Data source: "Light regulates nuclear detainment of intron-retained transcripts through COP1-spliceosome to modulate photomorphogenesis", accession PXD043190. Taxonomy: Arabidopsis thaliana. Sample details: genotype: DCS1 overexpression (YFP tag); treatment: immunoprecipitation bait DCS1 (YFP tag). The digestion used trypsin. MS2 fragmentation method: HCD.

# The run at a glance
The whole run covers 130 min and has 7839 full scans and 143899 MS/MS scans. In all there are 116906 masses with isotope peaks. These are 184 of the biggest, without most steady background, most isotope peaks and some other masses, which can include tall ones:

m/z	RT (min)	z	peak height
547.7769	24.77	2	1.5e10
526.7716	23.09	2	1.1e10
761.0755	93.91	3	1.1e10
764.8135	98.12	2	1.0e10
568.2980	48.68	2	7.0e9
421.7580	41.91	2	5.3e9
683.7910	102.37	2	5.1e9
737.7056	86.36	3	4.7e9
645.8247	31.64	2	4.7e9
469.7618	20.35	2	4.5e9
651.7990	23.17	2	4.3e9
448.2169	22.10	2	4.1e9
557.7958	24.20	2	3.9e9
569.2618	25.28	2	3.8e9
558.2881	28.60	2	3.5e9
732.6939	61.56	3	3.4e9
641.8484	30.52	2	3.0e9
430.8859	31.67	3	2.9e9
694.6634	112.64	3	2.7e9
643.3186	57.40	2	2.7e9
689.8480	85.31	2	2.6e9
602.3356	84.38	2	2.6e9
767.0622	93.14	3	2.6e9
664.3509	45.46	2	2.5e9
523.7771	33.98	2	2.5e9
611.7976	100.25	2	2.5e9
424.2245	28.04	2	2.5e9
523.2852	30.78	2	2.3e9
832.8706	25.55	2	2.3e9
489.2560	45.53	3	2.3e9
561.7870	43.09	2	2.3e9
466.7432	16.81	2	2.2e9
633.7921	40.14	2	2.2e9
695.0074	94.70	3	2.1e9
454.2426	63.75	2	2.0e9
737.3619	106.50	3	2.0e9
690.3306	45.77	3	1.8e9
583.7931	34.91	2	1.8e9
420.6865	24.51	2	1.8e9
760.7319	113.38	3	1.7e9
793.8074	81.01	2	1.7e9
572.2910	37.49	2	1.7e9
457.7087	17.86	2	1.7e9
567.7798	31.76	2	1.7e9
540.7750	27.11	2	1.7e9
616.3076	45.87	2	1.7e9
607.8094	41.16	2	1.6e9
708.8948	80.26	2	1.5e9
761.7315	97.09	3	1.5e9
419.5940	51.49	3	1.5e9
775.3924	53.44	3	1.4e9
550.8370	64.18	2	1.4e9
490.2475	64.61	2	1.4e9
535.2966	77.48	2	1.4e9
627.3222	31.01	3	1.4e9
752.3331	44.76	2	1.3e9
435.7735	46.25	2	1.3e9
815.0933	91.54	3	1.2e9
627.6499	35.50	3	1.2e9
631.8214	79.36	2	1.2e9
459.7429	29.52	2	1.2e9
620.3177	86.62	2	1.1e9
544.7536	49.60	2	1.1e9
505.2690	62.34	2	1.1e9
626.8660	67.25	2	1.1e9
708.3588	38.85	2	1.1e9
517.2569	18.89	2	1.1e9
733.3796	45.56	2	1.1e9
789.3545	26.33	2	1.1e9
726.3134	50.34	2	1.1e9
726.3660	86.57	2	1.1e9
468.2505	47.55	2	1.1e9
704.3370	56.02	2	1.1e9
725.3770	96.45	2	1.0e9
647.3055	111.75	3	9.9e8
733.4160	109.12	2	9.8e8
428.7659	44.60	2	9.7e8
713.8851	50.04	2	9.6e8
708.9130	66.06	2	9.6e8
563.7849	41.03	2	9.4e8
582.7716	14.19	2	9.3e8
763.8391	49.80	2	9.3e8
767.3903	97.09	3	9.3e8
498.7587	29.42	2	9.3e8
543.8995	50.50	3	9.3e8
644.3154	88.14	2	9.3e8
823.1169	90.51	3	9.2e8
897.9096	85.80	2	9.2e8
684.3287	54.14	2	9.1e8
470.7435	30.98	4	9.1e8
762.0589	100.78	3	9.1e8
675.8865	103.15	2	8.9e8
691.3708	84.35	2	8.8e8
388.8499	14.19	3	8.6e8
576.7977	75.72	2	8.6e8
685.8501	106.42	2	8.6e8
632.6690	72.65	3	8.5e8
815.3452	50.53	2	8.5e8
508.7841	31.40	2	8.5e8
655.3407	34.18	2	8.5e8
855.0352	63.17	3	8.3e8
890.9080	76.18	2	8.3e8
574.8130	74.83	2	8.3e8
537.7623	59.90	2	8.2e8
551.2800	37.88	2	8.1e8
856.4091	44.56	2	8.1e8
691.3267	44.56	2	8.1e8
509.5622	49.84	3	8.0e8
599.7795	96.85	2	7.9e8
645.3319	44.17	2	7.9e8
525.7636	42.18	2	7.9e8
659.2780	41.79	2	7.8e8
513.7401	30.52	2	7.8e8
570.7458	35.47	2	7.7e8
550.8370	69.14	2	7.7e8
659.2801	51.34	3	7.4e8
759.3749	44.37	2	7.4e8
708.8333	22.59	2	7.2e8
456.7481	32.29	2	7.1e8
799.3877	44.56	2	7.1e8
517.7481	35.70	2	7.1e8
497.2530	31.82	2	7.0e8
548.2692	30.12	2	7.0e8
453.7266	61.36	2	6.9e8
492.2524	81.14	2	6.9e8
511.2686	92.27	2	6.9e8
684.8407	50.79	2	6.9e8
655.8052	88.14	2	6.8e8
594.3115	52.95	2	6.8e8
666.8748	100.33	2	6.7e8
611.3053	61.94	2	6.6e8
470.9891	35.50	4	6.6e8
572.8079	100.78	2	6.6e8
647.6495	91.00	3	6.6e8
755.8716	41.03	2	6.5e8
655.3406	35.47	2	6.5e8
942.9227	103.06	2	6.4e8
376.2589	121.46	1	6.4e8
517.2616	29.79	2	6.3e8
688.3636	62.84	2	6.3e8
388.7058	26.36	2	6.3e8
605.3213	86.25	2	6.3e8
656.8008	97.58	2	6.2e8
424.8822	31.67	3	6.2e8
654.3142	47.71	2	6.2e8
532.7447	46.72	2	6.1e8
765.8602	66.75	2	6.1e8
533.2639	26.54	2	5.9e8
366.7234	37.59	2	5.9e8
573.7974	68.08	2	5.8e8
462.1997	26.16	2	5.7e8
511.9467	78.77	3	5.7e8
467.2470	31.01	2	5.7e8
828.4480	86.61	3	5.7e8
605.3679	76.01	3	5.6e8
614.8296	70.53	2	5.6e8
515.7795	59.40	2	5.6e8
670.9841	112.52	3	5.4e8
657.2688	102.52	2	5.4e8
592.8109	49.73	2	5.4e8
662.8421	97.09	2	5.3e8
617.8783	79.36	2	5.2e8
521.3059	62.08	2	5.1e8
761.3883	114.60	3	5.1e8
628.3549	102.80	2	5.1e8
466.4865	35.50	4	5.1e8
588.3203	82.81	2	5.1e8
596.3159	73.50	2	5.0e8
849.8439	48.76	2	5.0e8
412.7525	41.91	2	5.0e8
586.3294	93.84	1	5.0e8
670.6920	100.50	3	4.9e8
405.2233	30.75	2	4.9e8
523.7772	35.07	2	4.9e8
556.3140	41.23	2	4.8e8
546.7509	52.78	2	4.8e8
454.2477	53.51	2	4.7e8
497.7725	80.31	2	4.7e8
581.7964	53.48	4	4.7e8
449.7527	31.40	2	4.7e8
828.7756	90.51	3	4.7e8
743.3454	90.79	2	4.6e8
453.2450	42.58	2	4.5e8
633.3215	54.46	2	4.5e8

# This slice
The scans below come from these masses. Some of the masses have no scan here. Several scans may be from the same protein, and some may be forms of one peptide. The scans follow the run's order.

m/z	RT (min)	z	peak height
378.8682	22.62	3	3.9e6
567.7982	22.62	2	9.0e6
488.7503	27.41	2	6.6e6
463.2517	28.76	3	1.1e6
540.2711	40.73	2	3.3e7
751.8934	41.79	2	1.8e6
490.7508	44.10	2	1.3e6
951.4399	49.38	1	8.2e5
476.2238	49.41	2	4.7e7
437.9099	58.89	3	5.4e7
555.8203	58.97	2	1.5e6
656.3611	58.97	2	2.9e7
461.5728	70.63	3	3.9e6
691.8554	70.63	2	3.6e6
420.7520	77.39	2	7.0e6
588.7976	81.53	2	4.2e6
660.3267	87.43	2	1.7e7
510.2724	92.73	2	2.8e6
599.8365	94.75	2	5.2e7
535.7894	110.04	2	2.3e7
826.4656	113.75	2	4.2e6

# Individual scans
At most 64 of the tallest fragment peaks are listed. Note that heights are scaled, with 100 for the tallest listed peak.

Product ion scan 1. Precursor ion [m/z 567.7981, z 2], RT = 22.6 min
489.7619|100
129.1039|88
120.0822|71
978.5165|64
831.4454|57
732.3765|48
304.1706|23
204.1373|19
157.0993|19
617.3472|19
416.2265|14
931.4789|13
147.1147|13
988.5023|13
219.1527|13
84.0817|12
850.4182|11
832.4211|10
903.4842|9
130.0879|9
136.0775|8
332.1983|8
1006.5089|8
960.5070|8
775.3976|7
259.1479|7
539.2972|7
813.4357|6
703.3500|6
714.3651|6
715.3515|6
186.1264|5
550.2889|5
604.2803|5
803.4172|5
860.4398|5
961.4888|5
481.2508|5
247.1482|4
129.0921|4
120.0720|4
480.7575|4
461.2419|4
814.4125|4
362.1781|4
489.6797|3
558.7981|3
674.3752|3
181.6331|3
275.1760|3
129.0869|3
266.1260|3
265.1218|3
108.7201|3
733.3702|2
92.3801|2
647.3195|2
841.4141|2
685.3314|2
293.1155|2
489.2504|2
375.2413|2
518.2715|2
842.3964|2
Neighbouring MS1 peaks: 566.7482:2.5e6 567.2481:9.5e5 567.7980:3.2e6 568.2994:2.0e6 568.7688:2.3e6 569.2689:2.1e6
Peptide: GVFVDREGAGK
How sure: 99%
Close rivals: nothing close
Source protein: Glyceraldehyde-3-phosphate dehydrogenase GAPA1, chloroplastic (GAPA1, P25856)
Fragment matches:
| m/z | ion |
|---|---|
| 84.0817 | Imm-K-NH3 |
| 120.0822 | Imm-F |
| 129.1039 | a2 |
| 130.0879 | y1-NH3 |
| 147.1147 | y1 |
| 157.0993 | b2 |
| 186.1264 | y2-H2O |
| 204.1373 | y2 |
| 219.1527 | VF-CO internal |
| 247.1482 | VF internal |
| 275.1760 | y3 |
| 304.1706 | b3 |
| 332.1983 | y4 |
| 362.1781 | FVD internal |
| 416.2265 | y8++ |
| 461.2419 | y5 |
| 480.7575 | y9-H2O++ |
| 481.2508 | y9-NH3++ |
| 489.7619 | y9++ |
| 518.2715 | b5 |
| 539.2972 | y10++ |
| 558.7981 | parent-H2O++ |
| 617.3472 | y6 |
| 674.3752 | b6 |
| 714.3651 | y7-H2O |
| 715.3515 | y7-NH3 |
| 732.3765 | y7 |
| 803.4172 | b7 |
| 813.4357 | y8-H2O |
| 814.4125 | y8-NH3 |
| 831.4454 | y8 |
| 860.4398 | b8 |
| 903.4842 | a9 |
| 931.4789 | b9 |
| 960.5070 | y9-H2O |
| 961.4888 | y9-NH3 |
| 978.5165 | y9 |
| 988.5023 | b10 |

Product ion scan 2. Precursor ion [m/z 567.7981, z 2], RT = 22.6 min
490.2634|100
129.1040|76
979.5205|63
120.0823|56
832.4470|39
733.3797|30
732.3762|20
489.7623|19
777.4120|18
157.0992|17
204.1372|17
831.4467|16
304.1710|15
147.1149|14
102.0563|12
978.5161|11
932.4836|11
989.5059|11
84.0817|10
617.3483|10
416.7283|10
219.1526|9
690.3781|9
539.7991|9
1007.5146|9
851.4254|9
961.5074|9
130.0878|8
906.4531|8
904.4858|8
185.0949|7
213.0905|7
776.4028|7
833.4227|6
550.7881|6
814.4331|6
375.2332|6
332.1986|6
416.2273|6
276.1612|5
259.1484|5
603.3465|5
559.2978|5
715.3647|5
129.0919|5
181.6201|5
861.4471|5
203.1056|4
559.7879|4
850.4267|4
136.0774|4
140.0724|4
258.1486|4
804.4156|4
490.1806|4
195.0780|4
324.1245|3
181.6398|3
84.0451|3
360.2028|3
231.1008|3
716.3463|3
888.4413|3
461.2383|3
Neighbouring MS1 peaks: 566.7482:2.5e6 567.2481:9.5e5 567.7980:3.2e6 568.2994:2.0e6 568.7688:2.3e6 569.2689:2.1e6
The same precursor as scan 1 and at about the same time. Recurring here: scan 1's y4, y5, y6, y7, y8, y8++, y9 and y9++.
Peptide: GVFVDREGAGK
How sure: 99%
Close rivals: nothing close
Source protein: Glyceraldehyde-3-phosphate dehydrogenase GAPA1, chloroplastic (GAPA1, P25856)
Fragment matches:
| m/z | ion |
|---|---|
| 84.0451 | Imm-E-H2O |
| 84.0817 | Imm-K-NH3 |
| 102.0563 | Imm-E |
| 120.0823 | Imm-F |
| 129.1040 | a2 |
| 130.0878 | y1-NH3 |
| 147.1149 | y1 |
| 157.0992 | b2 |
| 204.1372 | y2 |
| 258.1486 | y3-NH3 |
| 304.1710 | b3 |
| 332.1986 | y4 |
| 416.2273 | y8++ |
| 461.2383 | y5 |
| 489.7623 | y9++ |
| 559.2978 | parent-NH3++ |
| 617.3483 | y6 |
| 732.3762 | y7 |
| 831.4467 | y8 |
| 978.5161 | y9 |

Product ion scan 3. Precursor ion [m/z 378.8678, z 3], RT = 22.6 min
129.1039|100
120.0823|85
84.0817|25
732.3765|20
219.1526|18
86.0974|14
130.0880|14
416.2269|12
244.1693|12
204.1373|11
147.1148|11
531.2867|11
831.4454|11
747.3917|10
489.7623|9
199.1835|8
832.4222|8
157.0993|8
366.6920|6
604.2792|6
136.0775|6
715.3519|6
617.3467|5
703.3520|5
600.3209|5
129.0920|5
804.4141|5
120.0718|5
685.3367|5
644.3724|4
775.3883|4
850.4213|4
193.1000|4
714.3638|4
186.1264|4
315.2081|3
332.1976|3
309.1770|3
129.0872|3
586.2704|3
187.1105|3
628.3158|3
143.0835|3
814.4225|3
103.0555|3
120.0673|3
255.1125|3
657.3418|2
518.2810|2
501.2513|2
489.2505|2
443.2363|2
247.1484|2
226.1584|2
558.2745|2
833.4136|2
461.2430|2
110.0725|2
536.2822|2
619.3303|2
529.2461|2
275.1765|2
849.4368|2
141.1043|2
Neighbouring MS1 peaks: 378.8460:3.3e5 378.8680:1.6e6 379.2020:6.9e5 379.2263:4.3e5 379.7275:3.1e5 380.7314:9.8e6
The same neutral mass as scan 1, in a different charge state and at about the same time. Recurring here: scan 1's y3, y4, y5, y6, y7, y8, y8++ and y9++.
Peptide: GVFVDREGAGK
How sure: 99%
Close rivals: nothing close
Source protein: Glyceraldehyde-3-phosphate dehydrogenase GAPA1, chloroplastic (GAPA1, P25856)
Fragment matches:
| m/z | ion |
|---|---|
| 84.0817 | Imm-K-NH3 |
| 120.0823 | Imm-F |
| 129.1039 | a2 |
| 130.0880 | y1-NH3 |
| 147.1148 | y1 |
| 157.0993 | b2 |
| 186.1264 | y2-H2O |
| 187.1105 | y2-NH3 |
| 204.1373 | y2 |
| 219.1526 | VF-CO internal |
| 247.1484 | VF internal |
| 275.1765 | y3 |
| 309.1770 | y6++ |
| 332.1976 | y4 |
| 366.6920 | y7++ |
| 416.2269 | y8++ |
| 443.2363 | y5-H2O |
| 461.2430 | y5 |
| 489.7623 | y9++ |
| 518.2810 | FVDR internal |
| 600.3209 | y6-NH3 |
| 617.3467 | y6 |
| 657.3418 | b6-NH3 |
| 714.3638 | y7-H2O |
| 715.3519 | y7-NH3 |
| 732.3765 | y7 |
| 814.4225 | y8-NH3 |
| 831.4454 | y8 |

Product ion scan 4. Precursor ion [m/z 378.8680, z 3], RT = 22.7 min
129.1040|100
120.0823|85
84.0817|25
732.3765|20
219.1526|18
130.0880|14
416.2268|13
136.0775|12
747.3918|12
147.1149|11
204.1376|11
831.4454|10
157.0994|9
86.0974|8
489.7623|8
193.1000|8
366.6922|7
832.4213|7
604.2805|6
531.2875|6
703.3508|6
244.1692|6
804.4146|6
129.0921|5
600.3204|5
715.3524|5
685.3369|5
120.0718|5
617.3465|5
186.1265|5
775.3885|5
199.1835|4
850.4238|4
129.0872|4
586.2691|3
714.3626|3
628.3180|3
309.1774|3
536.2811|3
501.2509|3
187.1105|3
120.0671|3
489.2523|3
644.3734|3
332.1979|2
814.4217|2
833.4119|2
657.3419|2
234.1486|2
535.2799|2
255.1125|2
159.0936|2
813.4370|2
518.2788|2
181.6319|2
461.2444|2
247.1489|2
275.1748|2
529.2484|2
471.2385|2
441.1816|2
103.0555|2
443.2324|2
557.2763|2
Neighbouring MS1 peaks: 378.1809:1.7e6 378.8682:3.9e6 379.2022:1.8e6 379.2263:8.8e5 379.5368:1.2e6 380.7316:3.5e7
Same neutral mass as scan 1, in a different charge state and at about the same time. The peaks in common include that scan's y3, y4, y5, y6, y7, y8, y8++ and y9++.
Peptide: GVFVDREGAGK
How sure: 99%
Close rivals: nothing close
Source protein: Glyceraldehyde-3-phosphate dehydrogenase GAPA1, chloroplastic (GAPA1, P25856)
Fragment matches:
| m/z | ion |
|---|---|
| 84.0817 | Imm-K-NH3 |
| 120.0823 | Imm-F |
| 129.1040 | a2 |
| 130.0880 | y1-NH3 |
| 147.1149 | y1 |
| 157.0994 | b2 |
| 186.1265 | y2-H2O |
| 187.1105 | y2-NH3 |
| 204.1376 | y2 |
| 219.1526 | VF-CO internal |
| 247.1489 | VF internal |
| 275.1748 | y3 |
| 309.1774 | y6++ |
| 332.1979 | y4 |
| 366.6922 | y7++ |
| 416.2268 | y8++ |
| 443.2324 | y5-H2O |
| 461.2444 | y5 |
| 489.7623 | y9++ |
| 518.2788 | FVDR internal |
| 600.3204 | y6-NH3 |
| 617.3465 | y6 |
| 657.3419 | b6-NH3 |
| 714.3626 | y7-H2O |
| 715.3524 | y7-NH3 |
| 732.3765 | y7 |
| 813.4370 | y8-H2O |
| 814.4217 | y8-NH3 |
| 831.4454 | y8 |

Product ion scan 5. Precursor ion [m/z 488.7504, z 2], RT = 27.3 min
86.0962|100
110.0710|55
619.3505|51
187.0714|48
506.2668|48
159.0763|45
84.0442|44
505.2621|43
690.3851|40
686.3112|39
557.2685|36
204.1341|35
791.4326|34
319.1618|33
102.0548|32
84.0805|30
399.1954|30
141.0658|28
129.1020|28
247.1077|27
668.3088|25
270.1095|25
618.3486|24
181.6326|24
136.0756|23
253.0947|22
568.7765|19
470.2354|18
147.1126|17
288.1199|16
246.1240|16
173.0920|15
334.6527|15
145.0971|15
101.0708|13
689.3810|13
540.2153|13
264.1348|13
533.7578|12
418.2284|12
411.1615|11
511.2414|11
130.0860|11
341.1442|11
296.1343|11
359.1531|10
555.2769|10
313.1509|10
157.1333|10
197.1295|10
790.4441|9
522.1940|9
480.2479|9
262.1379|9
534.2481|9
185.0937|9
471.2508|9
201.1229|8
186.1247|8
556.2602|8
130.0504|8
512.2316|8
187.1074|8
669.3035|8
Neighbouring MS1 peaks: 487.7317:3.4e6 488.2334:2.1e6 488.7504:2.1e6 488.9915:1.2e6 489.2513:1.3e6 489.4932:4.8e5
Peptide: GETAISVDGK
How sure: 99%
Close rivals: nothing close
Source protein: Glyceraldehyde-3-phosphate dehydrogenase GAPA1, chloroplastic (GAPA1, P25856)
Fragment matches:
| m/z | ion |
|---|---|
| 84.0442 | Imm-E-H2O |
| 84.0805 | Imm-K-NH3 |
| 86.0962 | Imm-L/I |
| 102.0548 | Imm-E |
| 129.1020 | y1-H2O |
| 130.0860 | y1-NH3 |
| 147.1126 | y1 |
| 159.0763 | a2 |
| 186.1247 | y2-H2O |
| 187.0714 | b2 |
| 187.1074 | y2-NH3 |
| 204.1341 | y2 |
| 270.1095 | b3-H2O |
| 288.1199 | b3 |
| 319.1618 | y3 |
| 341.1442 | b4-H2O |
| 359.1531 | b4 |
| 418.2284 | y4 |
| 505.2621 | y5 |
| 618.3486 | y6 |
| 689.3810 | y7 |
| 790.4441 | y8 |

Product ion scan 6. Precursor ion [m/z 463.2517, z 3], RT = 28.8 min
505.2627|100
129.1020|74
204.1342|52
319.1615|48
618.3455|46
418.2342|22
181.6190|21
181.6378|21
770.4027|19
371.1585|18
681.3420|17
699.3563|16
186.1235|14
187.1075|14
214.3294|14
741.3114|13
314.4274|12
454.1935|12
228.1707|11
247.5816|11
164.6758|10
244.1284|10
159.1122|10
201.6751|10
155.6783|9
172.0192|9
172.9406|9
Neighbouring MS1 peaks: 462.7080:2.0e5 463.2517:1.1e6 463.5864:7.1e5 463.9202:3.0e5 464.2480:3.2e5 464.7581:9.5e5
Relative to scan 5, this peptide measures about 411.25 Da heavier. Recurring here: that scan's y2, y3, y4, y5 and y6. Shifted by that mass: that scan's b4 to 770.4027 (b8 here).
Peptide: VKPSGETAISVDGK
How sure: 99%
Close rivals: nothing close
Source protein: Glyceraldehyde-3-phosphate dehydrogenase GAPA1, chloroplastic (GAPA1, P25856)
Fragment matches:
| m/z | ion |
|---|---|
| 129.1020 | y1-H2O |
| 186.1235 | y2-H2O |
| 187.1075 | y2-NH3 |
| 204.1342 | y2 |
| 228.1707 | b2 |
| 244.1284 | y5-H2O++ |
| 319.1615 | y3 |
| 371.1585 | PSGE internal |
| 418.2342 | y4 |
| 505.2627 | y5 |
| 618.3455 | y6 |
| 770.4027 | b8 |

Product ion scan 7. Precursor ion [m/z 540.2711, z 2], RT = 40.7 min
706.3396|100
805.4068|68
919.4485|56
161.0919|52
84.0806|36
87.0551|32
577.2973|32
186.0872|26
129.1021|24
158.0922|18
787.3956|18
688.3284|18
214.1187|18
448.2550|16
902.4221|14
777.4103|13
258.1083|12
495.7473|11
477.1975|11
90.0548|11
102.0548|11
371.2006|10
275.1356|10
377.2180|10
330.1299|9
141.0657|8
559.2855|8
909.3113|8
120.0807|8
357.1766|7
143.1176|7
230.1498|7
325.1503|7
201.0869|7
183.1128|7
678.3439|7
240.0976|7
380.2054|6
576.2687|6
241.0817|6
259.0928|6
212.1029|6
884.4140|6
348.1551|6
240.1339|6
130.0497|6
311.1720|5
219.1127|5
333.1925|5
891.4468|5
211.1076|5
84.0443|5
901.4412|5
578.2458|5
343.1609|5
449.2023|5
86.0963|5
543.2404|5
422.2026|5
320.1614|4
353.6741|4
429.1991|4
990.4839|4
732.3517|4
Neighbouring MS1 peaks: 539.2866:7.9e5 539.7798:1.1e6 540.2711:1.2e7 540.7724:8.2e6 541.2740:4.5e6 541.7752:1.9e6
Peptide: KTFAEEVNAA
How sure: 99%
Close rivals: nothing close
Source protein: Glyceraldehyde-3-phosphate dehydrogenase GAPA1, chloroplastic (GAPA1, P25856) (or a close relative)
Fragment matches:
| m/z | ion |
|---|---|
| 84.0443 | Imm-E-H2O |
| 84.0806 | Imm-K-NH3 |
| 87.0551 | Imm-N |
| 90.0548 | y1 |
| 102.0548 | Imm-E |
| 120.0807 | Imm-F |
| 158.0922 | NA-CO internal |
| 161.0919 | y2 |
| 186.0872 | NA internal |
| 201.0869 | AE internal |
| 214.1187 | VN internal |
| 219.1127 | FA internal |
| 230.1498 | b2 |
| 241.0817 | EE-H2O internal |
| 258.1083 | y3-NH3 |
| 259.0928 | EE internal |
| 275.1356 | y3 |
| 320.1614 | TFA internal |
| 325.1503 | EVN-H2O internal |
| 330.1299 | AEE internal |
| 343.1609 | EVN internal |
| 348.1551 | FAE internal |
| 353.6741 | b6++ |
| 357.1766 | y4-NH3 |
| 377.2180 | b3 |
| 429.1991 | AEEV internal |
| 448.2550 | b4 |
| 449.2023 | TFAE internal |
| 477.1975 | FAEE internal |
| 495.7473 | b9++ |
| 559.2855 | b5-H2O |
| 577.2973 | b5 |
| 678.3439 | a6 |
| 688.3284 | b6-H2O |
| 706.3396 | b6 |
| 777.4103 | a7 |
| 787.3956 | b7-H2O |
| 805.4068 | b7 |
| 901.4412 | b8-H2O |
| 902.4221 | b8-NH3 |
| 919.4485 | b8 |
| 990.4839 | b9 |

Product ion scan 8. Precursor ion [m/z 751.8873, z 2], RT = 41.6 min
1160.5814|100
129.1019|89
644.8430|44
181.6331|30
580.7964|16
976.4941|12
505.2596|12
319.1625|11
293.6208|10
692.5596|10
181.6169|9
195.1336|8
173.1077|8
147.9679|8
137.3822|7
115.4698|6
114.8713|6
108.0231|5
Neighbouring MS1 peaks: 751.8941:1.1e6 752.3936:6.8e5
Peptide: DVKPSGETAISVDGK
How sure: 90%
Close rivals: nothing close
Source protein: Glyceraldehyde-3-phosphate dehydrogenase GAPA1, chloroplastic (GAPA1, P25856)
Fragment matches:
| m/z | ion |
|---|---|
| 129.1019 | y1-H2O |
| 319.1625 | y3 |
| 505.2596 | y5 |
| 580.7964 | y12++ |
| 644.8430 | y13++ |
| 976.4941 | y10 |
| 1160.5814 | y12 |

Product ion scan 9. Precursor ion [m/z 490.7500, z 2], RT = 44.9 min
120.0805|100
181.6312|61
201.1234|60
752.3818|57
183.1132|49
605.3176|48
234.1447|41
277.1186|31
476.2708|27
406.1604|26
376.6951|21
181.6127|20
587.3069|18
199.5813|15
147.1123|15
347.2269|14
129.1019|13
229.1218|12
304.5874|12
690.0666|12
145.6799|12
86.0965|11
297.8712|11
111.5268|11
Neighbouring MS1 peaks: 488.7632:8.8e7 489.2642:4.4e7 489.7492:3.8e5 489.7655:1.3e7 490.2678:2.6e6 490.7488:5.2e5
Peptide: EVFEEISK
How sure: 98%
Close rivals: nothing close
Source protein: Glycerol-3-phosphate dehydrogenase [NAD(+)] GPDHC1, cytosolic (GPDHC1, O22216)
Fragment matches:
| m/z | ion |
|---|---|
| 86.0965 | Imm-L/I |
| 120.0805 | Imm-F |
| 129.1019 | y1-H2O |
| 147.1123 | y1 |
| 201.1234 | a2 |
| 229.1218 | b2 |
| 234.1447 | y2 |
| 277.1186 | FE internal |
| 347.2269 | y3 |
| 376.6951 | y6++ |
| 406.1604 | FEE internal |
| 476.2708 | y4 |
| 587.3069 | y5-H2O |
| 605.3176 | y5 |
| 752.3818 | y6 |

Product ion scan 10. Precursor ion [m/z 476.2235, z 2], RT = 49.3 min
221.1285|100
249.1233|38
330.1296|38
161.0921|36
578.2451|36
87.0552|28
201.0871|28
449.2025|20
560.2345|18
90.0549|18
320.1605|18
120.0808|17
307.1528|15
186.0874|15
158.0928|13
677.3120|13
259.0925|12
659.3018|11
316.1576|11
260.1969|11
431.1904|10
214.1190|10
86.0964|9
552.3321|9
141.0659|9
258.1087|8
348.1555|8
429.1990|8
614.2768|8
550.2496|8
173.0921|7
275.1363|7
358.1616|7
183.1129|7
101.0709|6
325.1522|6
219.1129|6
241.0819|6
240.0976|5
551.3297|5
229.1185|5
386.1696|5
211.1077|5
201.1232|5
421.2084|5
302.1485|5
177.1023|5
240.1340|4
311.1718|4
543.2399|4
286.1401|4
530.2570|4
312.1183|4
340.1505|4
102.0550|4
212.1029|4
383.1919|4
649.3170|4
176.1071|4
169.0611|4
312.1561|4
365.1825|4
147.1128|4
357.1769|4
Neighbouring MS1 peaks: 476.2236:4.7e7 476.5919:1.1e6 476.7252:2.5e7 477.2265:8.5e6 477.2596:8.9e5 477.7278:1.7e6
Compared with scan 7, this peptide measures about 128.10 Da lighter. Shared peaks include scan 7's y1, y2 and y3. Moved by the same mass: that scan's b3 to 249.1233 (b2 here), b4 to 320.1605 (b3 here), b5 to 449.2025 (b4 here), b6 to 578.2451 (b5 here), b7 to 677.3120 (b6 here).
Peptide: TFAEEVNAA
How sure: 99%
Close rivals: nothing close
Source protein: Glyceraldehyde-3-phosphate dehydrogenase GAPA1, chloroplastic (GAPA1, P25856) (or a close relative)
Fragment matches:
| m/z | ion |
|---|---|
| 87.0552 | Imm-N |
| 90.0549 | y1 |
| 102.0550 | Imm-E |
| 120.0808 | Imm-F |
| 158.0928 | NA-CO internal |
| 161.0921 | y2 |
| 173.0921 | AE-CO internal |
| 186.0874 | NA internal |
| 201.0871 | AE internal |
| 201.1232 | EV-CO internal |
| 211.1077 | EV-H2O internal |
| 214.1190 | VN internal |
| 219.1129 | FA internal |
| 221.1285 | a2 |
| 229.1185 | EV internal |
| 241.0819 | EE-H2O internal |
| 249.1233 | b2 |
| 258.1087 | y3-NH3 |
| 259.0925 | EE internal |
| 275.1363 | y3 |
| 302.1485 | b3-H2O |
| 312.1183 | AEE-H2O internal |
| 320.1605 | b3 |
| 330.1296 | AEE internal |
| 340.1505 | EEV-H2O internal |
| 348.1555 | FAE internal |
| 357.1769 | y4-NH3 |
| 358.1616 | EEV internal |
| 421.2084 | a4 |
| 429.1990 | AEEV internal |
| 431.1904 | b4-H2O |
| 449.2025 | b4 |
| 550.2496 | a5 |
| 560.2345 | b5-H2O |
| 578.2451 | b5 |
| 614.2768 | y6-H2O |
| 649.3170 | a6 |
| 659.3018 | b6-H2O |
| 677.3120 | b6 |

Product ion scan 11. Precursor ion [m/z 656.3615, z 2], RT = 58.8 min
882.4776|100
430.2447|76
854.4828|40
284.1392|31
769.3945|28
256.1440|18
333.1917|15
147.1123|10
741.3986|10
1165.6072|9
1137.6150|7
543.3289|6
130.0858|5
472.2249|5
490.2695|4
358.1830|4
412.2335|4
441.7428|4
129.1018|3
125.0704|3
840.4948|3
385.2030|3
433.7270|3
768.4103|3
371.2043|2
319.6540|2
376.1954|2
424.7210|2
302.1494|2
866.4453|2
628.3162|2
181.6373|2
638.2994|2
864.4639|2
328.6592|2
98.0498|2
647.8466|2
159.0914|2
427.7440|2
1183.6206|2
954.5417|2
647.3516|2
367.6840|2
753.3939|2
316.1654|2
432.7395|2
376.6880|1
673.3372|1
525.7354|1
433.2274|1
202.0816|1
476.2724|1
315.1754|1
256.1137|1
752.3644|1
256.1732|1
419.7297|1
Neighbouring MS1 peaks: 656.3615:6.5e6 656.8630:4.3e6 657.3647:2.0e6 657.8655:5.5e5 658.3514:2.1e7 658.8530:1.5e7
Peptide: SNRNPSLLPWK
How sure: 99%
Close rivals: nothing close
Source protein: Glyceraldehyde-3-phosphate dehydrogenase GAPA1, chloroplastic (GAPA1, P25856)
Fragment matches:
| m/z | ion |
|---|---|
| 129.1018 | y1-H2O |
| 130.0858 | y1-NH3 |
| 147.1123 | y1 |
| 159.0914 | Imm-W |
| 202.0816 | b2 |
| 256.1440 | PW-CO internal |
| 284.1392 | PW internal |
| 316.1654 | y2-NH3 |
| 319.6540 | b6-H2O++ |
| 328.6592 | b6++ |
| 333.1917 | y2 |
| 358.1830 | b3 |
| 376.1954 | b7-H2O++ |
| 376.6880 | b7-NH3++ |
| 385.2030 | b7++ |
| 412.2335 | y3-H2O |
| 430.2447 | y3 |
| 432.7395 | b8-H2O++ |
| 433.2274 | b8-NH3++ |
| 441.7428 | b8++ |
| 472.2249 | b4 |
| 490.2695 | b9++ |
| 543.3289 | y4 |
| 638.2994 | b6-H2O |
| 647.3516 | parent-H2O++ |
| 647.8466 | parent-NH3++ |
| 741.3986 | a7 |
| 752.3644 | b7-NH3 |
| 769.3945 | b7 |
| 840.4948 | y7 |
| 854.4828 | a8 |
| 864.4639 | b8-H2O |
| 882.4776 | b8 |
| 954.5417 | y8 |
| 1137.6150 | a10 |
| 1165.6072 | b10 |

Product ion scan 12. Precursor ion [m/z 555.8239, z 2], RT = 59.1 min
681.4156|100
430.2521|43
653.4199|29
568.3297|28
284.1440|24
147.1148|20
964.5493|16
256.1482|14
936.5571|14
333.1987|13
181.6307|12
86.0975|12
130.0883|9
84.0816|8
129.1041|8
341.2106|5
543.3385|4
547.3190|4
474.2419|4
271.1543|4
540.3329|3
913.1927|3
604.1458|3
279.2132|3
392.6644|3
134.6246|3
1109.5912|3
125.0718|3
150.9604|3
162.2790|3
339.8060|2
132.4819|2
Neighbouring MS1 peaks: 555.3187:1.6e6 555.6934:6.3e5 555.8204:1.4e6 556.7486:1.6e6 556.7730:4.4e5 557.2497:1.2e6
Compared with scan 11, the neutral mass is about 201.08 Da lighter. Recurring here: that scan's y1, y2, y3 and y4. Moved by the same mass, divided by the ion's charge: that scan's b4 to 271.1543 (b2 here), b7 to 568.3297 (b5 here), b8 to 681.4156 (b6 here), b8++ to 341.2106 (b6++ here), b10 to 964.5493 (b8 here).
Peptide: RNPSLLPWK
How sure: 99%
Close rivals: nothing close
Source protein: Glyceraldehyde-3-phosphate dehydrogenase GAPA1, chloroplastic (GAPA1, P25856)
Fragment matches:
| m/z | ion |
|---|---|
| 84.0816 | Imm-K-NH3 |
| 86.0975 | Imm-L/I |
| 129.1041 | y1-H2O |
| 130.0883 | y1-NH3 |
| 147.1148 | y1 |
| 256.1482 | PW-CO internal |
| 271.1543 | b2 |
| 284.1440 | PW internal |
| 333.1987 | y2 |
| 341.2106 | b6++ |
| 430.2521 | y3 |
| 540.3329 | a5 |
| 543.3385 | y4 |
| 547.3190 | parent-NH3++ |
| 568.3297 | b5 |
| 653.4199 | a6 |
| 681.4156 | b6 |
| 936.5571 | y8-H2O |
| 964.5493 | b8 |

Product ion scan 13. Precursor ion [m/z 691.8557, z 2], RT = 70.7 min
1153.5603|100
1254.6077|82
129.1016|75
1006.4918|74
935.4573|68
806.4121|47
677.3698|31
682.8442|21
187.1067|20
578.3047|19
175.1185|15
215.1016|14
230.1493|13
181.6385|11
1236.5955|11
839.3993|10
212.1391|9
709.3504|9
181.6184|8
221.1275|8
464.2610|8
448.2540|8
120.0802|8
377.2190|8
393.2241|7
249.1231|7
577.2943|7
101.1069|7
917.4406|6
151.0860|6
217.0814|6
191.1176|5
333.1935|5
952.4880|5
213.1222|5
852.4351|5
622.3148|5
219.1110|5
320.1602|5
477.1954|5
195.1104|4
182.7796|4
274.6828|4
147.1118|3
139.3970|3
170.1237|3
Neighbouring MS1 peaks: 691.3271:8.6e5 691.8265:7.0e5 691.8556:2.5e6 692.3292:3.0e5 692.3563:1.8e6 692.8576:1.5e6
Relative to scan 7, the neutral mass is about 303.17 Da heavier. Recurring here: that scan's b2, b3, b4 and b5. Moved by the same mass: that scan's y1 to 393.2241 (y3 here), y2 to 464.2610 (y4 here), y3 to 578.3047 (y5 here).
Peptide: KTFAEEVNAAFR
How sure: 99%
Close rivals: nothing close
Source protein: Glyceraldehyde-3-phosphate dehydrogenase GAPA1, chloroplastic (GAPA1, P25856) (or a close relative)
Fragment matches:
| m/z | ion |
|---|---|
| 101.1069 | a1 |
| 120.0802 | Imm-F |
| 175.1185 | y1 |
| 191.1176 | FA-CO internal |
| 212.1391 | b2-H2O |
| 213.1222 | b2-NH3 |
| 219.1110 | FA internal |
| 221.1275 | TF-CO internal |
| 230.1493 | b2 |
| 249.1231 | TF internal |
| 320.1602 | TFA internal |
| 377.2190 | b3 |
| 393.2241 | y3 |
| 448.2540 | b4 |
| 464.2610 | y4 |
| 477.1954 | FAEE internal |
| 577.2943 | b5 |
| 578.3047 | y5 |
| 677.3698 | y6 |
| 682.8442 | parent-H2O++ |
| 806.4121 | y7 |
| 917.4406 | y8-H2O |
| 935.4573 | y8 |
| 1006.4918 | y9 |
| 1153.5603 | y10 |
| 1236.5955 | y11-H2O |
| 1254.6077 | y11 |

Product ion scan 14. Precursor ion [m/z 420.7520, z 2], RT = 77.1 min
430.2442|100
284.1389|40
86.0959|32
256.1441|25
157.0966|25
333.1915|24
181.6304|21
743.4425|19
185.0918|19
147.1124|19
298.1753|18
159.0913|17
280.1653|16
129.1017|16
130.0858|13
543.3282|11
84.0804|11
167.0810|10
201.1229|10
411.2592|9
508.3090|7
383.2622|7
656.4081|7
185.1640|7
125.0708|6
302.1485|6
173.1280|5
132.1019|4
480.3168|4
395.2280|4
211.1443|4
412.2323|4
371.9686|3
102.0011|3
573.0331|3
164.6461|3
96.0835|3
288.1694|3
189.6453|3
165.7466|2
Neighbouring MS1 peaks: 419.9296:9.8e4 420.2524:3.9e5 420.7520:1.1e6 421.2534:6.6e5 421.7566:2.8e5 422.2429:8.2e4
Relative to scan 12, this peptide measures about 270.14 Da lighter. The peaks in common include scan 12's y1, y2, y3 and y4.
Peptide: PSLLPWK
How sure: 99%
Close rivals: nothing close
Source protein: Glyceraldehyde-3-phosphate dehydrogenase GAPA1, chloroplastic (GAPA1, P25856)
Fragment matches:
| m/z | ion |
|---|---|
| 84.0804 | Imm-K-NH3 |
| 86.0959 | Imm-L/I |
| 129.1017 | y1-H2O |
| 130.0858 | y1-NH3 |
| 147.1124 | y1 |
| 157.0966 | a2 |
| 159.0913 | Imm-W |
| 167.0810 | b2-H2O |
| 173.1280 | SL-CO internal |
| 185.0918 | b2 |
| 201.1229 | SL internal |
| 211.1443 | LP internal |
| 256.1441 | PW-CO internal |
| 280.1653 | b3-H2O |
| 284.1389 | PW internal |
| 298.1753 | b3 |
| 333.1915 | y2 |
| 383.2622 | a4 |
| 411.2592 | b4 |
| 412.2323 | y3-H2O |
| 430.2442 | y3 |
| 480.3168 | a5 |
| 508.3090 | b5 |
| 543.3282 | y4 |
| 656.4081 | y5 |
| 743.4425 | y6 |

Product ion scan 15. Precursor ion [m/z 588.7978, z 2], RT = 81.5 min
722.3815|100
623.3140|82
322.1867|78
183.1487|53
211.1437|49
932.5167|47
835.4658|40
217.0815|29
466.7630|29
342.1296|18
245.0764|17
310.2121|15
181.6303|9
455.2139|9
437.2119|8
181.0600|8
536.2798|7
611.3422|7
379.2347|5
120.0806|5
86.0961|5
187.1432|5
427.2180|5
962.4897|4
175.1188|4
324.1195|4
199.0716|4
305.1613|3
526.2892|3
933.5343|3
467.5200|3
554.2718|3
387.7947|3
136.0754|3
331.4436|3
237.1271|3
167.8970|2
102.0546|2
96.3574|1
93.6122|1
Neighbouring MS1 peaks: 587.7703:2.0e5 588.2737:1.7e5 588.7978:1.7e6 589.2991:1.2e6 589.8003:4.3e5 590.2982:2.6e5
Peptide: DEPLVSVDFR
How sure: 99%
Close rivals: nothing close
Source protein: Glyceraldehyde-3-phosphate dehydrogenase GAPA1, chloroplastic (GAPA1, P25856) (or a close relative)
Fragment matches:
| m/z | ion |
|---|---|
| 86.0961 | Imm-L/I |
| 102.0546 | Imm-E |
| 120.0806 | Imm-F |
| 175.1188 | y1 |
| 183.1487 | PL-CO internal |
| 211.1437 | PL internal |
| 217.0815 | a2 |
| 245.0764 | b2 |
| 305.1613 | y2-NH3 |
| 310.2121 | PLV internal |
| 322.1867 | y2 |
| 324.1195 | b3-H2O |
| 342.1296 | b3 |
| 427.2180 | a4 |
| 437.2119 | y3 |
| 455.2139 | b4 |
| 466.7630 | y8++ |
| 536.2798 | y4 |
| 611.3422 | PLVSVD internal |
| 623.3140 | y5 |
| 722.3815 | y6 |
| 835.4658 | y7 |
| 932.5167 | y8 |

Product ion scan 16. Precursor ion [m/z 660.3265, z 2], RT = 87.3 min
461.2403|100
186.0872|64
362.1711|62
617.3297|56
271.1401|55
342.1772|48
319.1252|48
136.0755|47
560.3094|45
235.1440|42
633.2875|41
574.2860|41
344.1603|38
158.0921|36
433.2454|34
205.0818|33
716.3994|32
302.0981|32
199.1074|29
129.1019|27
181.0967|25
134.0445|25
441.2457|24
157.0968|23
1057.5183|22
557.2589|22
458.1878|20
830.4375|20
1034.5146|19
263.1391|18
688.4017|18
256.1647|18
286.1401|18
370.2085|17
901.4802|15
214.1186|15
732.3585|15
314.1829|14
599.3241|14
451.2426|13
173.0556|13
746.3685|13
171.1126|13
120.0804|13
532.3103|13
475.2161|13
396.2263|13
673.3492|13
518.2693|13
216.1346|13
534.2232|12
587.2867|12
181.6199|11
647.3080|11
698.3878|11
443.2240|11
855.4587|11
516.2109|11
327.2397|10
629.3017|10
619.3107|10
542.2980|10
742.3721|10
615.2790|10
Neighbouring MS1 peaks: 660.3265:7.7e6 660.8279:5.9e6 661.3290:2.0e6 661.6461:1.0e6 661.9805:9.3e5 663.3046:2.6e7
Peptide: GDIPTYVVGVNAD
How sure: 99%
Close rivals: nothing close
Source protein: Glyceraldehyde-3-phosphate dehydrogenase GAPA1, chloroplastic (GAPA1, P25856)
Fragment matches:
| m/z | ion |
|---|---|
| 134.0445 | y1 |
| 136.0755 | Imm-Y |
| 173.0556 | b2 |
| 205.0818 | y2 |
| 256.1647 | VVG internal |
| 271.1401 | GVN internal |
| 286.1401 | b3 |
| 302.0981 | y3-NH3 |
| 319.1252 | y3 |
| 342.1772 | GVNA internal |
| 344.1603 | PTY-H2O internal |
| 362.1711 | PTY internal |
| 370.2085 | VGVN internal |
| 458.1878 | y5-NH3 |
| 461.2403 | PTYV internal |
| 475.2161 | y5 |
| 557.2589 | y6-NH3 |
| 560.3094 | PTYVV internal |
| 574.2860 | y6 |
| 617.3297 | PTYVVG internal |
| 619.3107 | a6 |
| 629.3017 | b6-H2O |
| 647.3080 | b6 |
| 673.3492 | y7 |
| 746.3685 | b7 |
| 1034.5146 | y10 |

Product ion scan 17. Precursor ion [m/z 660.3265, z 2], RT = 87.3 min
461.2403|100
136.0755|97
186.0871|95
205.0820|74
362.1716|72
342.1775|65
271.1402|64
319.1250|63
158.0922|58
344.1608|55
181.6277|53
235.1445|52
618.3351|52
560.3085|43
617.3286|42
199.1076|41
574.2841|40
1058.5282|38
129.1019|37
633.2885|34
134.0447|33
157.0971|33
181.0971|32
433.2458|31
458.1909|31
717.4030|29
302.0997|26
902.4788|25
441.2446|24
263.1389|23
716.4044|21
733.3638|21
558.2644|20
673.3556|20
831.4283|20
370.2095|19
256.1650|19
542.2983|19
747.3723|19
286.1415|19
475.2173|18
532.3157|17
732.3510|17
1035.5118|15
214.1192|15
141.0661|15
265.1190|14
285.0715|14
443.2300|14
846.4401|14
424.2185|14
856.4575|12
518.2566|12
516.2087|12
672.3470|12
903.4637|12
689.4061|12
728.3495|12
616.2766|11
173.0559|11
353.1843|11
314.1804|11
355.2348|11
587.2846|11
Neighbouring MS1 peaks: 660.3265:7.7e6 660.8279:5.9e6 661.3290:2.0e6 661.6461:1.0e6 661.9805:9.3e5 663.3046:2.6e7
The same precursor as scan 16 and at about the same time. Recurring here: that scan's b2, b3, y1, y2, y3, y5, y6 and y7.
Peptide: GDIPTYVVGVNAD
How sure: 99%
Close rivals: nothing close
Source protein: Glyceraldehyde-3-phosphate dehydrogenase GAPA1, chloroplastic (GAPA1, P25856)
Fragment matches:
| m/z | ion |
|---|---|
| 134.0447 | y1 |
| 136.0755 | Imm-Y |
| 173.0559 | b2 |
| 205.0820 | y2 |
| 256.1650 | VVG internal |
| 271.1402 | GVN internal |
| 286.1415 | b3 |
| 302.0997 | y3-NH3 |
| 319.1250 | y3 |
| 342.1775 | GVNA internal |
| 344.1608 | PTY-H2O internal |
| 355.2348 | VVGV internal |
| 362.1716 | PTY internal |
| 370.2095 | VGVN internal |
| 458.1909 | y5-NH3 |
| 461.2403 | PTYV internal |
| 475.2173 | y5 |
| 560.3085 | PTYVV internal |
| 574.2841 | y6 |
| 617.3286 | PTYVVG internal |
| 673.3556 | y7 |

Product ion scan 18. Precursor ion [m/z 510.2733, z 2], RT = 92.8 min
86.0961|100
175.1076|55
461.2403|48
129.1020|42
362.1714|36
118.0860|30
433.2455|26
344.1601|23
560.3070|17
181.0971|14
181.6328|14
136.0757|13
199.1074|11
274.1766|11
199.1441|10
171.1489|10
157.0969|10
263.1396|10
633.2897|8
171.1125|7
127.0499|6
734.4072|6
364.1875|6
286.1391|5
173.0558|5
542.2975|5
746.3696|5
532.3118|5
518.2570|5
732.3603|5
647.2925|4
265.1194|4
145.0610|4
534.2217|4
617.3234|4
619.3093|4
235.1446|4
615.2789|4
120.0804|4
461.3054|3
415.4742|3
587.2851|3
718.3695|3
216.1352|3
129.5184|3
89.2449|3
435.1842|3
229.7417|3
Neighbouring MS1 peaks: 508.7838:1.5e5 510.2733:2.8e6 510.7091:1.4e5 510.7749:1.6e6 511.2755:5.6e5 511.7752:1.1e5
Against scan 16, this peptide measures about 300.11 Da lighter. The peaks in common include that scan's b2, b3 and b7. Shifted by that mass: scan 16's y5 to 175.1076 (y2 here), y6 to 274.1766 (y3 here), y10 to 734.4072 (y7 here).
Peptide: GDIPTYVVGV
How sure: 99%
Close rivals: nothing close
Source protein: Glyceraldehyde-3-phosphate dehydrogenase GAPA1, chloroplastic (GAPA1, P25856) (or a close relative)
Fragment matches:
| m/z | ion |
|---|---|
| 86.0961 | Imm-L/I |
| 118.0860 | y1 |
| 136.0757 | Imm-Y |
| 145.0610 | a2 |
| 157.0969 | y2-H2O |
| 173.0558 | b2 |
| 175.1076 | y2 |
| 274.1766 | y3 |
| 286.1391 | b3 |
| 344.1601 | PTY-H2O internal |
| 362.1714 | PTY internal |
| 364.1875 | TYV internal |
| 461.2403 | PTYV internal |
| 560.3070 | PTYVV internal |
| 734.4072 | y7 |
| 746.3696 | b7 |

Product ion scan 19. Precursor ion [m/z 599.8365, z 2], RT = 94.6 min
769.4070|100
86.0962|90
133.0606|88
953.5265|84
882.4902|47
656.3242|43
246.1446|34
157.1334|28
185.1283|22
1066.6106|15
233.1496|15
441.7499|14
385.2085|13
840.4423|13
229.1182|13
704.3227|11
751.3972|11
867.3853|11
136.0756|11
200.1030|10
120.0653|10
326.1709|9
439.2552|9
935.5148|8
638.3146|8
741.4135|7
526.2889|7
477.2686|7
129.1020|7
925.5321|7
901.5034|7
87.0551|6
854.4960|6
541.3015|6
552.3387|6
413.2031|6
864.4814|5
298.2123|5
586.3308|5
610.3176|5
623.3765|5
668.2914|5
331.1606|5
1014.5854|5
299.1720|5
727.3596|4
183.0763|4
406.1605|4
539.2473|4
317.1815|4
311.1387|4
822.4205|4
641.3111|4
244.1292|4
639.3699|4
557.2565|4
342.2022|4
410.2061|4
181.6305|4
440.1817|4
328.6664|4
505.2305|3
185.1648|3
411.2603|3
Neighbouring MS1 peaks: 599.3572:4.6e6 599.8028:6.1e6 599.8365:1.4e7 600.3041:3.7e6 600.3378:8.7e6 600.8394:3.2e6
Peptide: KDSPLDIIAIN
How sure: 99%
Close rivals: nothing close
Source protein: Glyceraldehyde-3-phosphate dehydrogenase GAPA1, chloroplastic (GAPA1, P25856)
Fragment matches:
| m/z | ion |
|---|---|
| 86.0962 | Imm-L/I |
| 87.0551 | Imm-N |
| 133.0606 | y1 |
| 157.1334 | IA-CO internal |
| 185.1283 | IA internal |
| 229.1182 | y2-NH3 |
| 244.1292 | b2 |
| 246.1446 | y2 |
| 298.2123 | IIA internal |
| 299.1720 | y3-H2O |
| 317.1815 | y3 |
| 326.1709 | PLD internal |
| 328.6664 | b6++ |
| 331.1606 | b3 |
| 342.2022 | LDI internal |
| 385.2085 | b7++ |
| 410.2061 | b4-H2O |
| 413.2031 | DSPL internal |
| 439.2552 | PLDI internal |
| 441.7499 | b8++ |
| 477.2686 | b9++ |
| 541.3015 | b5 |
| 552.3387 | PLDII internal |
| 623.3765 | PLDIIA internal |
| 638.3146 | b6-H2O |
| 656.3242 | b6 |
| 741.4135 | a7 |
| 751.3972 | b7-H2O |
| 769.4070 | b7 |
| 854.4960 | a8 |
| 864.4814 | b8-H2O |
| 882.4902 | b8 |
| 925.5321 | a9 |
| 935.5148 | b9-H2O |
| 953.5265 | b9 |
| 1066.6106 | b10 |

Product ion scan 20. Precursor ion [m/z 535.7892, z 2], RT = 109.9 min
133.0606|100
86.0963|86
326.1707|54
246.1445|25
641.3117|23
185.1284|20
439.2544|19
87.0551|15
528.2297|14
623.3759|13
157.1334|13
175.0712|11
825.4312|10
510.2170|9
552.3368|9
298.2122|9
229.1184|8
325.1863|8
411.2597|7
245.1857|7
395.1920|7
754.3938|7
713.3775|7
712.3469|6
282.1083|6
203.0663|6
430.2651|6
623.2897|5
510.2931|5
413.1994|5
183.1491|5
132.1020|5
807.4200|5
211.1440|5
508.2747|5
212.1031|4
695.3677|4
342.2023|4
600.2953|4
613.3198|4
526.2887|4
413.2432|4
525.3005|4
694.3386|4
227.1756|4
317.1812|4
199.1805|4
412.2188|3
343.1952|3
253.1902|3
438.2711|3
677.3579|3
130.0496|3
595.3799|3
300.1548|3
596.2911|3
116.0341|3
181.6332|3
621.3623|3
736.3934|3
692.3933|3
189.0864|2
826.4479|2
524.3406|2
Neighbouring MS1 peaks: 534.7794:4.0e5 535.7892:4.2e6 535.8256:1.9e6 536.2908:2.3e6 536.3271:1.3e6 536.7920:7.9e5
Compared with scan 19, this peptide measures about 128.09 Da lighter. Shared peaks include scan 19's y1, y2 and y3. Shifted by that mass: that scan's b3 to 203.0663 (b2 here), b5 to 413.1994 (b4 here), b6 to 528.2297 (b5 here), b7 to 641.3117 (b6 here), b8 to 754.3938 (b7 here).
Peptide: DSPLDIIAIN
How sure: 99%
Close rivals: nothing close
Source protein: Glyceraldehyde-3-phosphate dehydrogenase GAPA1, chloroplastic (GAPA1, P25856)
Fragment matches:
| m/z | ion |
|---|---|
| 86.0963 | Imm-L/I |
| 87.0551 | Imm-N |
| 116.0341 | y1-NH3 |
| 133.0606 | y1 |
| 157.1334 | IA-CO internal |
| 175.0712 | a2 |
| 183.1491 | PL-CO internal |
| 185.1284 | IA internal |
| 199.1805 | II-CO internal |
| 203.0663 | b2 |
| 211.1440 | PL internal |
| 227.1756 | II internal |
| 229.1184 | y2-NH3 |
| 246.1445 | y2 |
| 282.1083 | b3-H2O |
| 298.2122 | IIA internal |
| 300.1548 | y3-NH3 |
| 317.1812 | y3 |
| 326.1707 | PLD internal |
| 342.2023 | LDI internal |
| 395.1920 | b4-H2O |
| 413.1994 | b4 |
| 413.2432 | y4-NH3 |
| 430.2651 | y4 |
| 439.2544 | PLDI internal |
| 510.2170 | b5-H2O |
| 528.2297 | b5 |
| 552.3368 | PLDII internal |
| 613.3198 | a6 |
| 623.3759 | PLDIIA internal |
| 641.3117 | b6 |
| 736.3934 | b7-H2O |
| 754.3938 | b7 |
| 807.4200 | b8-H2O |
| 825.4312 | b8 |

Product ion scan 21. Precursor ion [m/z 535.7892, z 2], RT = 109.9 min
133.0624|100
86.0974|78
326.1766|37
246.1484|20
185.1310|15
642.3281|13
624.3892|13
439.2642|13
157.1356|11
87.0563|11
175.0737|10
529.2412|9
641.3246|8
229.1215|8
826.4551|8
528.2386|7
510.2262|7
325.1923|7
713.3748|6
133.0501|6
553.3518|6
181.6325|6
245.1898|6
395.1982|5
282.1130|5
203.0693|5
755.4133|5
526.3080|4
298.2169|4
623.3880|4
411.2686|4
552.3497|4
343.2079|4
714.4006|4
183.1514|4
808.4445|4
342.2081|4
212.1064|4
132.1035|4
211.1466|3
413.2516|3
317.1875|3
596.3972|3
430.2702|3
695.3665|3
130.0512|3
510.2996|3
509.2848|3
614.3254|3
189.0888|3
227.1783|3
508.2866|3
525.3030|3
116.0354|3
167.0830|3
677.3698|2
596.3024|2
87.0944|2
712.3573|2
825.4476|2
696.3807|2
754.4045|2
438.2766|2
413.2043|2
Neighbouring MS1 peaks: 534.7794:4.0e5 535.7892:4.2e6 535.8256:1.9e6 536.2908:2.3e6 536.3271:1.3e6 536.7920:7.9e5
The same precursor as scan 20 and at about the same time. The peaks in common include scan 20's b5, b6, b7, b8, y1, y2, y3 and y4.
Peptide: DSPLDIIAIN
How sure: 99%
Close rivals: nothing close
Source protein: Glyceraldehyde-3-phosphate dehydrogenase GAPA1, chloroplastic (GAPA1, P25856)
Fragment matches:
| m/z | ion |
|---|---|
| 86.0974 | Imm-L/I |
| 87.0563 | Imm-N |
| 116.0354 | y1-NH3 |
| 133.0624 | y1 |
| 157.1356 | IA-CO internal |
| 175.0737 | a2 |
| 183.1514 | PL-CO internal |
| 185.1310 | IA internal |
| 203.0693 | b2 |
| 211.1466 | PL internal |
| 227.1783 | II internal |
| 229.1215 | y2-NH3 |
| 246.1484 | y2 |
| 282.1130 | b3-H2O |
| 298.2169 | IIA internal |
| 317.1875 | y3 |
| 326.1766 | PLD internal |
| 342.2081 | LDI internal |
| 395.1982 | b4-H2O |
| 413.2043 | b4 |
| 413.2516 | y4-NH3 |
| 430.2702 | y4 |
| 439.2642 | PLDI internal |
| 510.2262 | b5-H2O |
| 528.2386 | b5 |
| 552.3497 | PLDII internal |
| 623.3880 | PLDIIA internal |
| 641.3246 | b6 |
| 754.4045 | b7 |
| 825.4476 | b8 |

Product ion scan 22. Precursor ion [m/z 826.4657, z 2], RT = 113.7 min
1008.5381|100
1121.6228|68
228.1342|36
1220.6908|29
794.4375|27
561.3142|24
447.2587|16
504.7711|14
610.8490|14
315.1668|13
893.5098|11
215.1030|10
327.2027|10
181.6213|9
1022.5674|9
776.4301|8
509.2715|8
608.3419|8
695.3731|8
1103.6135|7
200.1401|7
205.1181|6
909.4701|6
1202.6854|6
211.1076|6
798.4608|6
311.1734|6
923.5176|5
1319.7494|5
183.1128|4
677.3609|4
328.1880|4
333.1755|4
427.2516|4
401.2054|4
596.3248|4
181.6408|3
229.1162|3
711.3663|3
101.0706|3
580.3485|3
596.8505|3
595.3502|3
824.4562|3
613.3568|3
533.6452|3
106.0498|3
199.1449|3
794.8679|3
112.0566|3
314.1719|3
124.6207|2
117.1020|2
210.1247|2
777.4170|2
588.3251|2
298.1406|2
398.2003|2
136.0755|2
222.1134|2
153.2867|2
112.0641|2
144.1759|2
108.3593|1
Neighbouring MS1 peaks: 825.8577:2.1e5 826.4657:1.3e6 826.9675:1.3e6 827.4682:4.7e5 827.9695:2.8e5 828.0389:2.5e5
Peptide: VPTPNVSVVDLVVQVS
How sure: 98%
Close rivals: nothing close
Source protein: Glyceraldehyde-3-phosphate dehydrogenase GAPA1, chloroplastic (GAPA1, P25856) (or a close relative)
Fragment matches:
| m/z | ion |
|---|---|
| 101.0706 | Imm-Q |
| 106.0498 | y1 |
| 199.1449 | VV internal |
| 200.1401 | VQ-CO internal |
| 205.1181 | y2 |
| 215.1030 | VD internal |
| 228.1342 | VQ internal |
| 229.1162 | DL internal |
| 311.1734 | PNV internal |
| 314.1719 | VVD internal |
| 315.1668 | y3-H2O |
| 327.2027 | VVQ internal |
| 328.1880 | VDL internal |
| 333.1755 | y3 |
| 398.2003 | PNVS internal |
| 401.2054 | SVVD internal |
| 509.2715 | b5 |
| 580.3485 | a6 |
| 608.3419 | b6 |
| 677.3609 | b7-H2O |
| 695.3731 | b7 |
| 776.4301 | b8-H2O |
| 777.4170 | b8-NH3 |
| 794.4375 | b8 |
| 893.5098 | b9 |
| 1008.5381 | b10 |
| 1103.6135 | b11-H2O |
| 1121.6228 | b11 |
| 1202.6854 | b12-H2O |
| 1220.6908 | b12 |
| 1319.7494 | b13 |

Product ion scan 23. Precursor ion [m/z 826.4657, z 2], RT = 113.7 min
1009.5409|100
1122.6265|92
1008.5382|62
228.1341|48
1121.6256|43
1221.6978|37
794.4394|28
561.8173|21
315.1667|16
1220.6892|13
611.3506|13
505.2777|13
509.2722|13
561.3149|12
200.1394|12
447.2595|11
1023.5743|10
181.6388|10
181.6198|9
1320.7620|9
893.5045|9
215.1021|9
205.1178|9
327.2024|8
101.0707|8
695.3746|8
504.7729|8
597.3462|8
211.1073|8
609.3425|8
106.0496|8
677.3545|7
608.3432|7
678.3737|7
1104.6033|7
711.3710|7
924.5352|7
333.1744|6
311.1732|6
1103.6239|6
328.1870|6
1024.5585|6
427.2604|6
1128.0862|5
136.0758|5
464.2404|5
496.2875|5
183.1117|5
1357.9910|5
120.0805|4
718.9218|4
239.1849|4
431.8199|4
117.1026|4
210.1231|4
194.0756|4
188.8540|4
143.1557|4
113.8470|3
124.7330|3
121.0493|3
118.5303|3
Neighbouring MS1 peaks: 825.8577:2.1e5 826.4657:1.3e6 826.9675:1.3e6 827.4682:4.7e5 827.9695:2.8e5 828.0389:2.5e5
The same precursor as scan 22 and at about the same time. The peaks in common include scan 22's b8, b9, b10, b11, b12, y1, y2 and y3.
Peptide: VPTPNVSVVDLVVQVS
How sure: 99%
Close rivals: nothing close
Source protein: Glyceraldehyde-3-phosphate dehydrogenase GAPA1, chloroplastic (GAPA1, P25856) (or a close relative)
Fragment matches:
| m/z | ion |
|---|---|
| 101.0707 | Imm-Q |
| 106.0496 | y1 |
| 205.1178 | y2 |
| 311.1732 | PNV internal |
| 315.1667 | y3-H2O |
| 327.2024 | VVQ internal |
| 328.1870 | VDL internal |
| 333.1744 | y3 |
| 509.2722 | b5 |
| 608.3432 | b6 |
| 677.3545 | b7-H2O |
| 695.3746 | b7 |
| 794.4394 | b8 |
| 893.5045 | b9 |
| 1008.5382 | b10 |
| 1103.6239 | b11-H2O |
| 1104.6033 | b11-NH3 |
| 1121.6256 | b11 |
| 1220.6892 | b12 |

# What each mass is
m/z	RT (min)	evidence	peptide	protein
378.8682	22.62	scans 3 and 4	GVFVDREGAGK	GAPA1
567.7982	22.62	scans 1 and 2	GVFVDREGAGK	GAPA1
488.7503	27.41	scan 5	GETAISVDGK	GAPA1
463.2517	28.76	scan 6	VKPSGETAISVDGK	GAPA1
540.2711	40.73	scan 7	KTFAEEVNAA	GAPA1 (or a close relative)
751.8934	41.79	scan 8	DVKPSGETAISVDGK	GAPA1
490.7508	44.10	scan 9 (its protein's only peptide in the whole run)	EVFEEISK	GPDHC1 (rests on one peptide)
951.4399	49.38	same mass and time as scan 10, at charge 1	TFAEEVNAA	GAPA1 (or a close relative)
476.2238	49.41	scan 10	TFAEEVNAA	GAPA1 (or a close relative)
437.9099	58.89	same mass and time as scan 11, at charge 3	SNRNPSLLPWK	GAPA1
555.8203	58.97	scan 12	RNPSLLPWK	GAPA1
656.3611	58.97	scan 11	SNRNPSLLPWK	GAPA1
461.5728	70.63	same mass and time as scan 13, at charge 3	KTFAEEVNAAFR	GAPA1 (or a close relative)
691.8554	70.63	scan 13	KTFAEEVNAAFR	GAPA1 (or a close relative)
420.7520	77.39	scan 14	PSLLPWK	GAPA1
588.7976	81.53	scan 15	DEPLVSVDFR	GAPA1 (or a close relative)
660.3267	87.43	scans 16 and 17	GDIPTYVVGVNAD	GAPA1
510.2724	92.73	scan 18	GDIPTYVVGV	GAPA1 (or a close relative)
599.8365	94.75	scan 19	KDSPLDIIAIN	GAPA1
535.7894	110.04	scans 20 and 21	DSPLDIIAIN	GAPA1
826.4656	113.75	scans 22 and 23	VPTPNVSVVDLVVQVS	GAPA1 (or a close relative)

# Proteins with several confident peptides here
- Scans 1, 2, 3, 4, 5, 6, 7, 8, 10, 11, 12, 13, 14, 15, 16, 17, 18, 19, 20, 21, 22 and 23: 16 peptides of Glyceraldehyde-3-phosphate dehydrogenase GAPA1, chloroplastic (GAPA1, P25856). These scans cover residues 84-94, 118-132, 138-148, 160-170, 187-199, 295-310, 312-323 and 338-347 of its 396 residues. 6 of the peptides could also come from a close relative.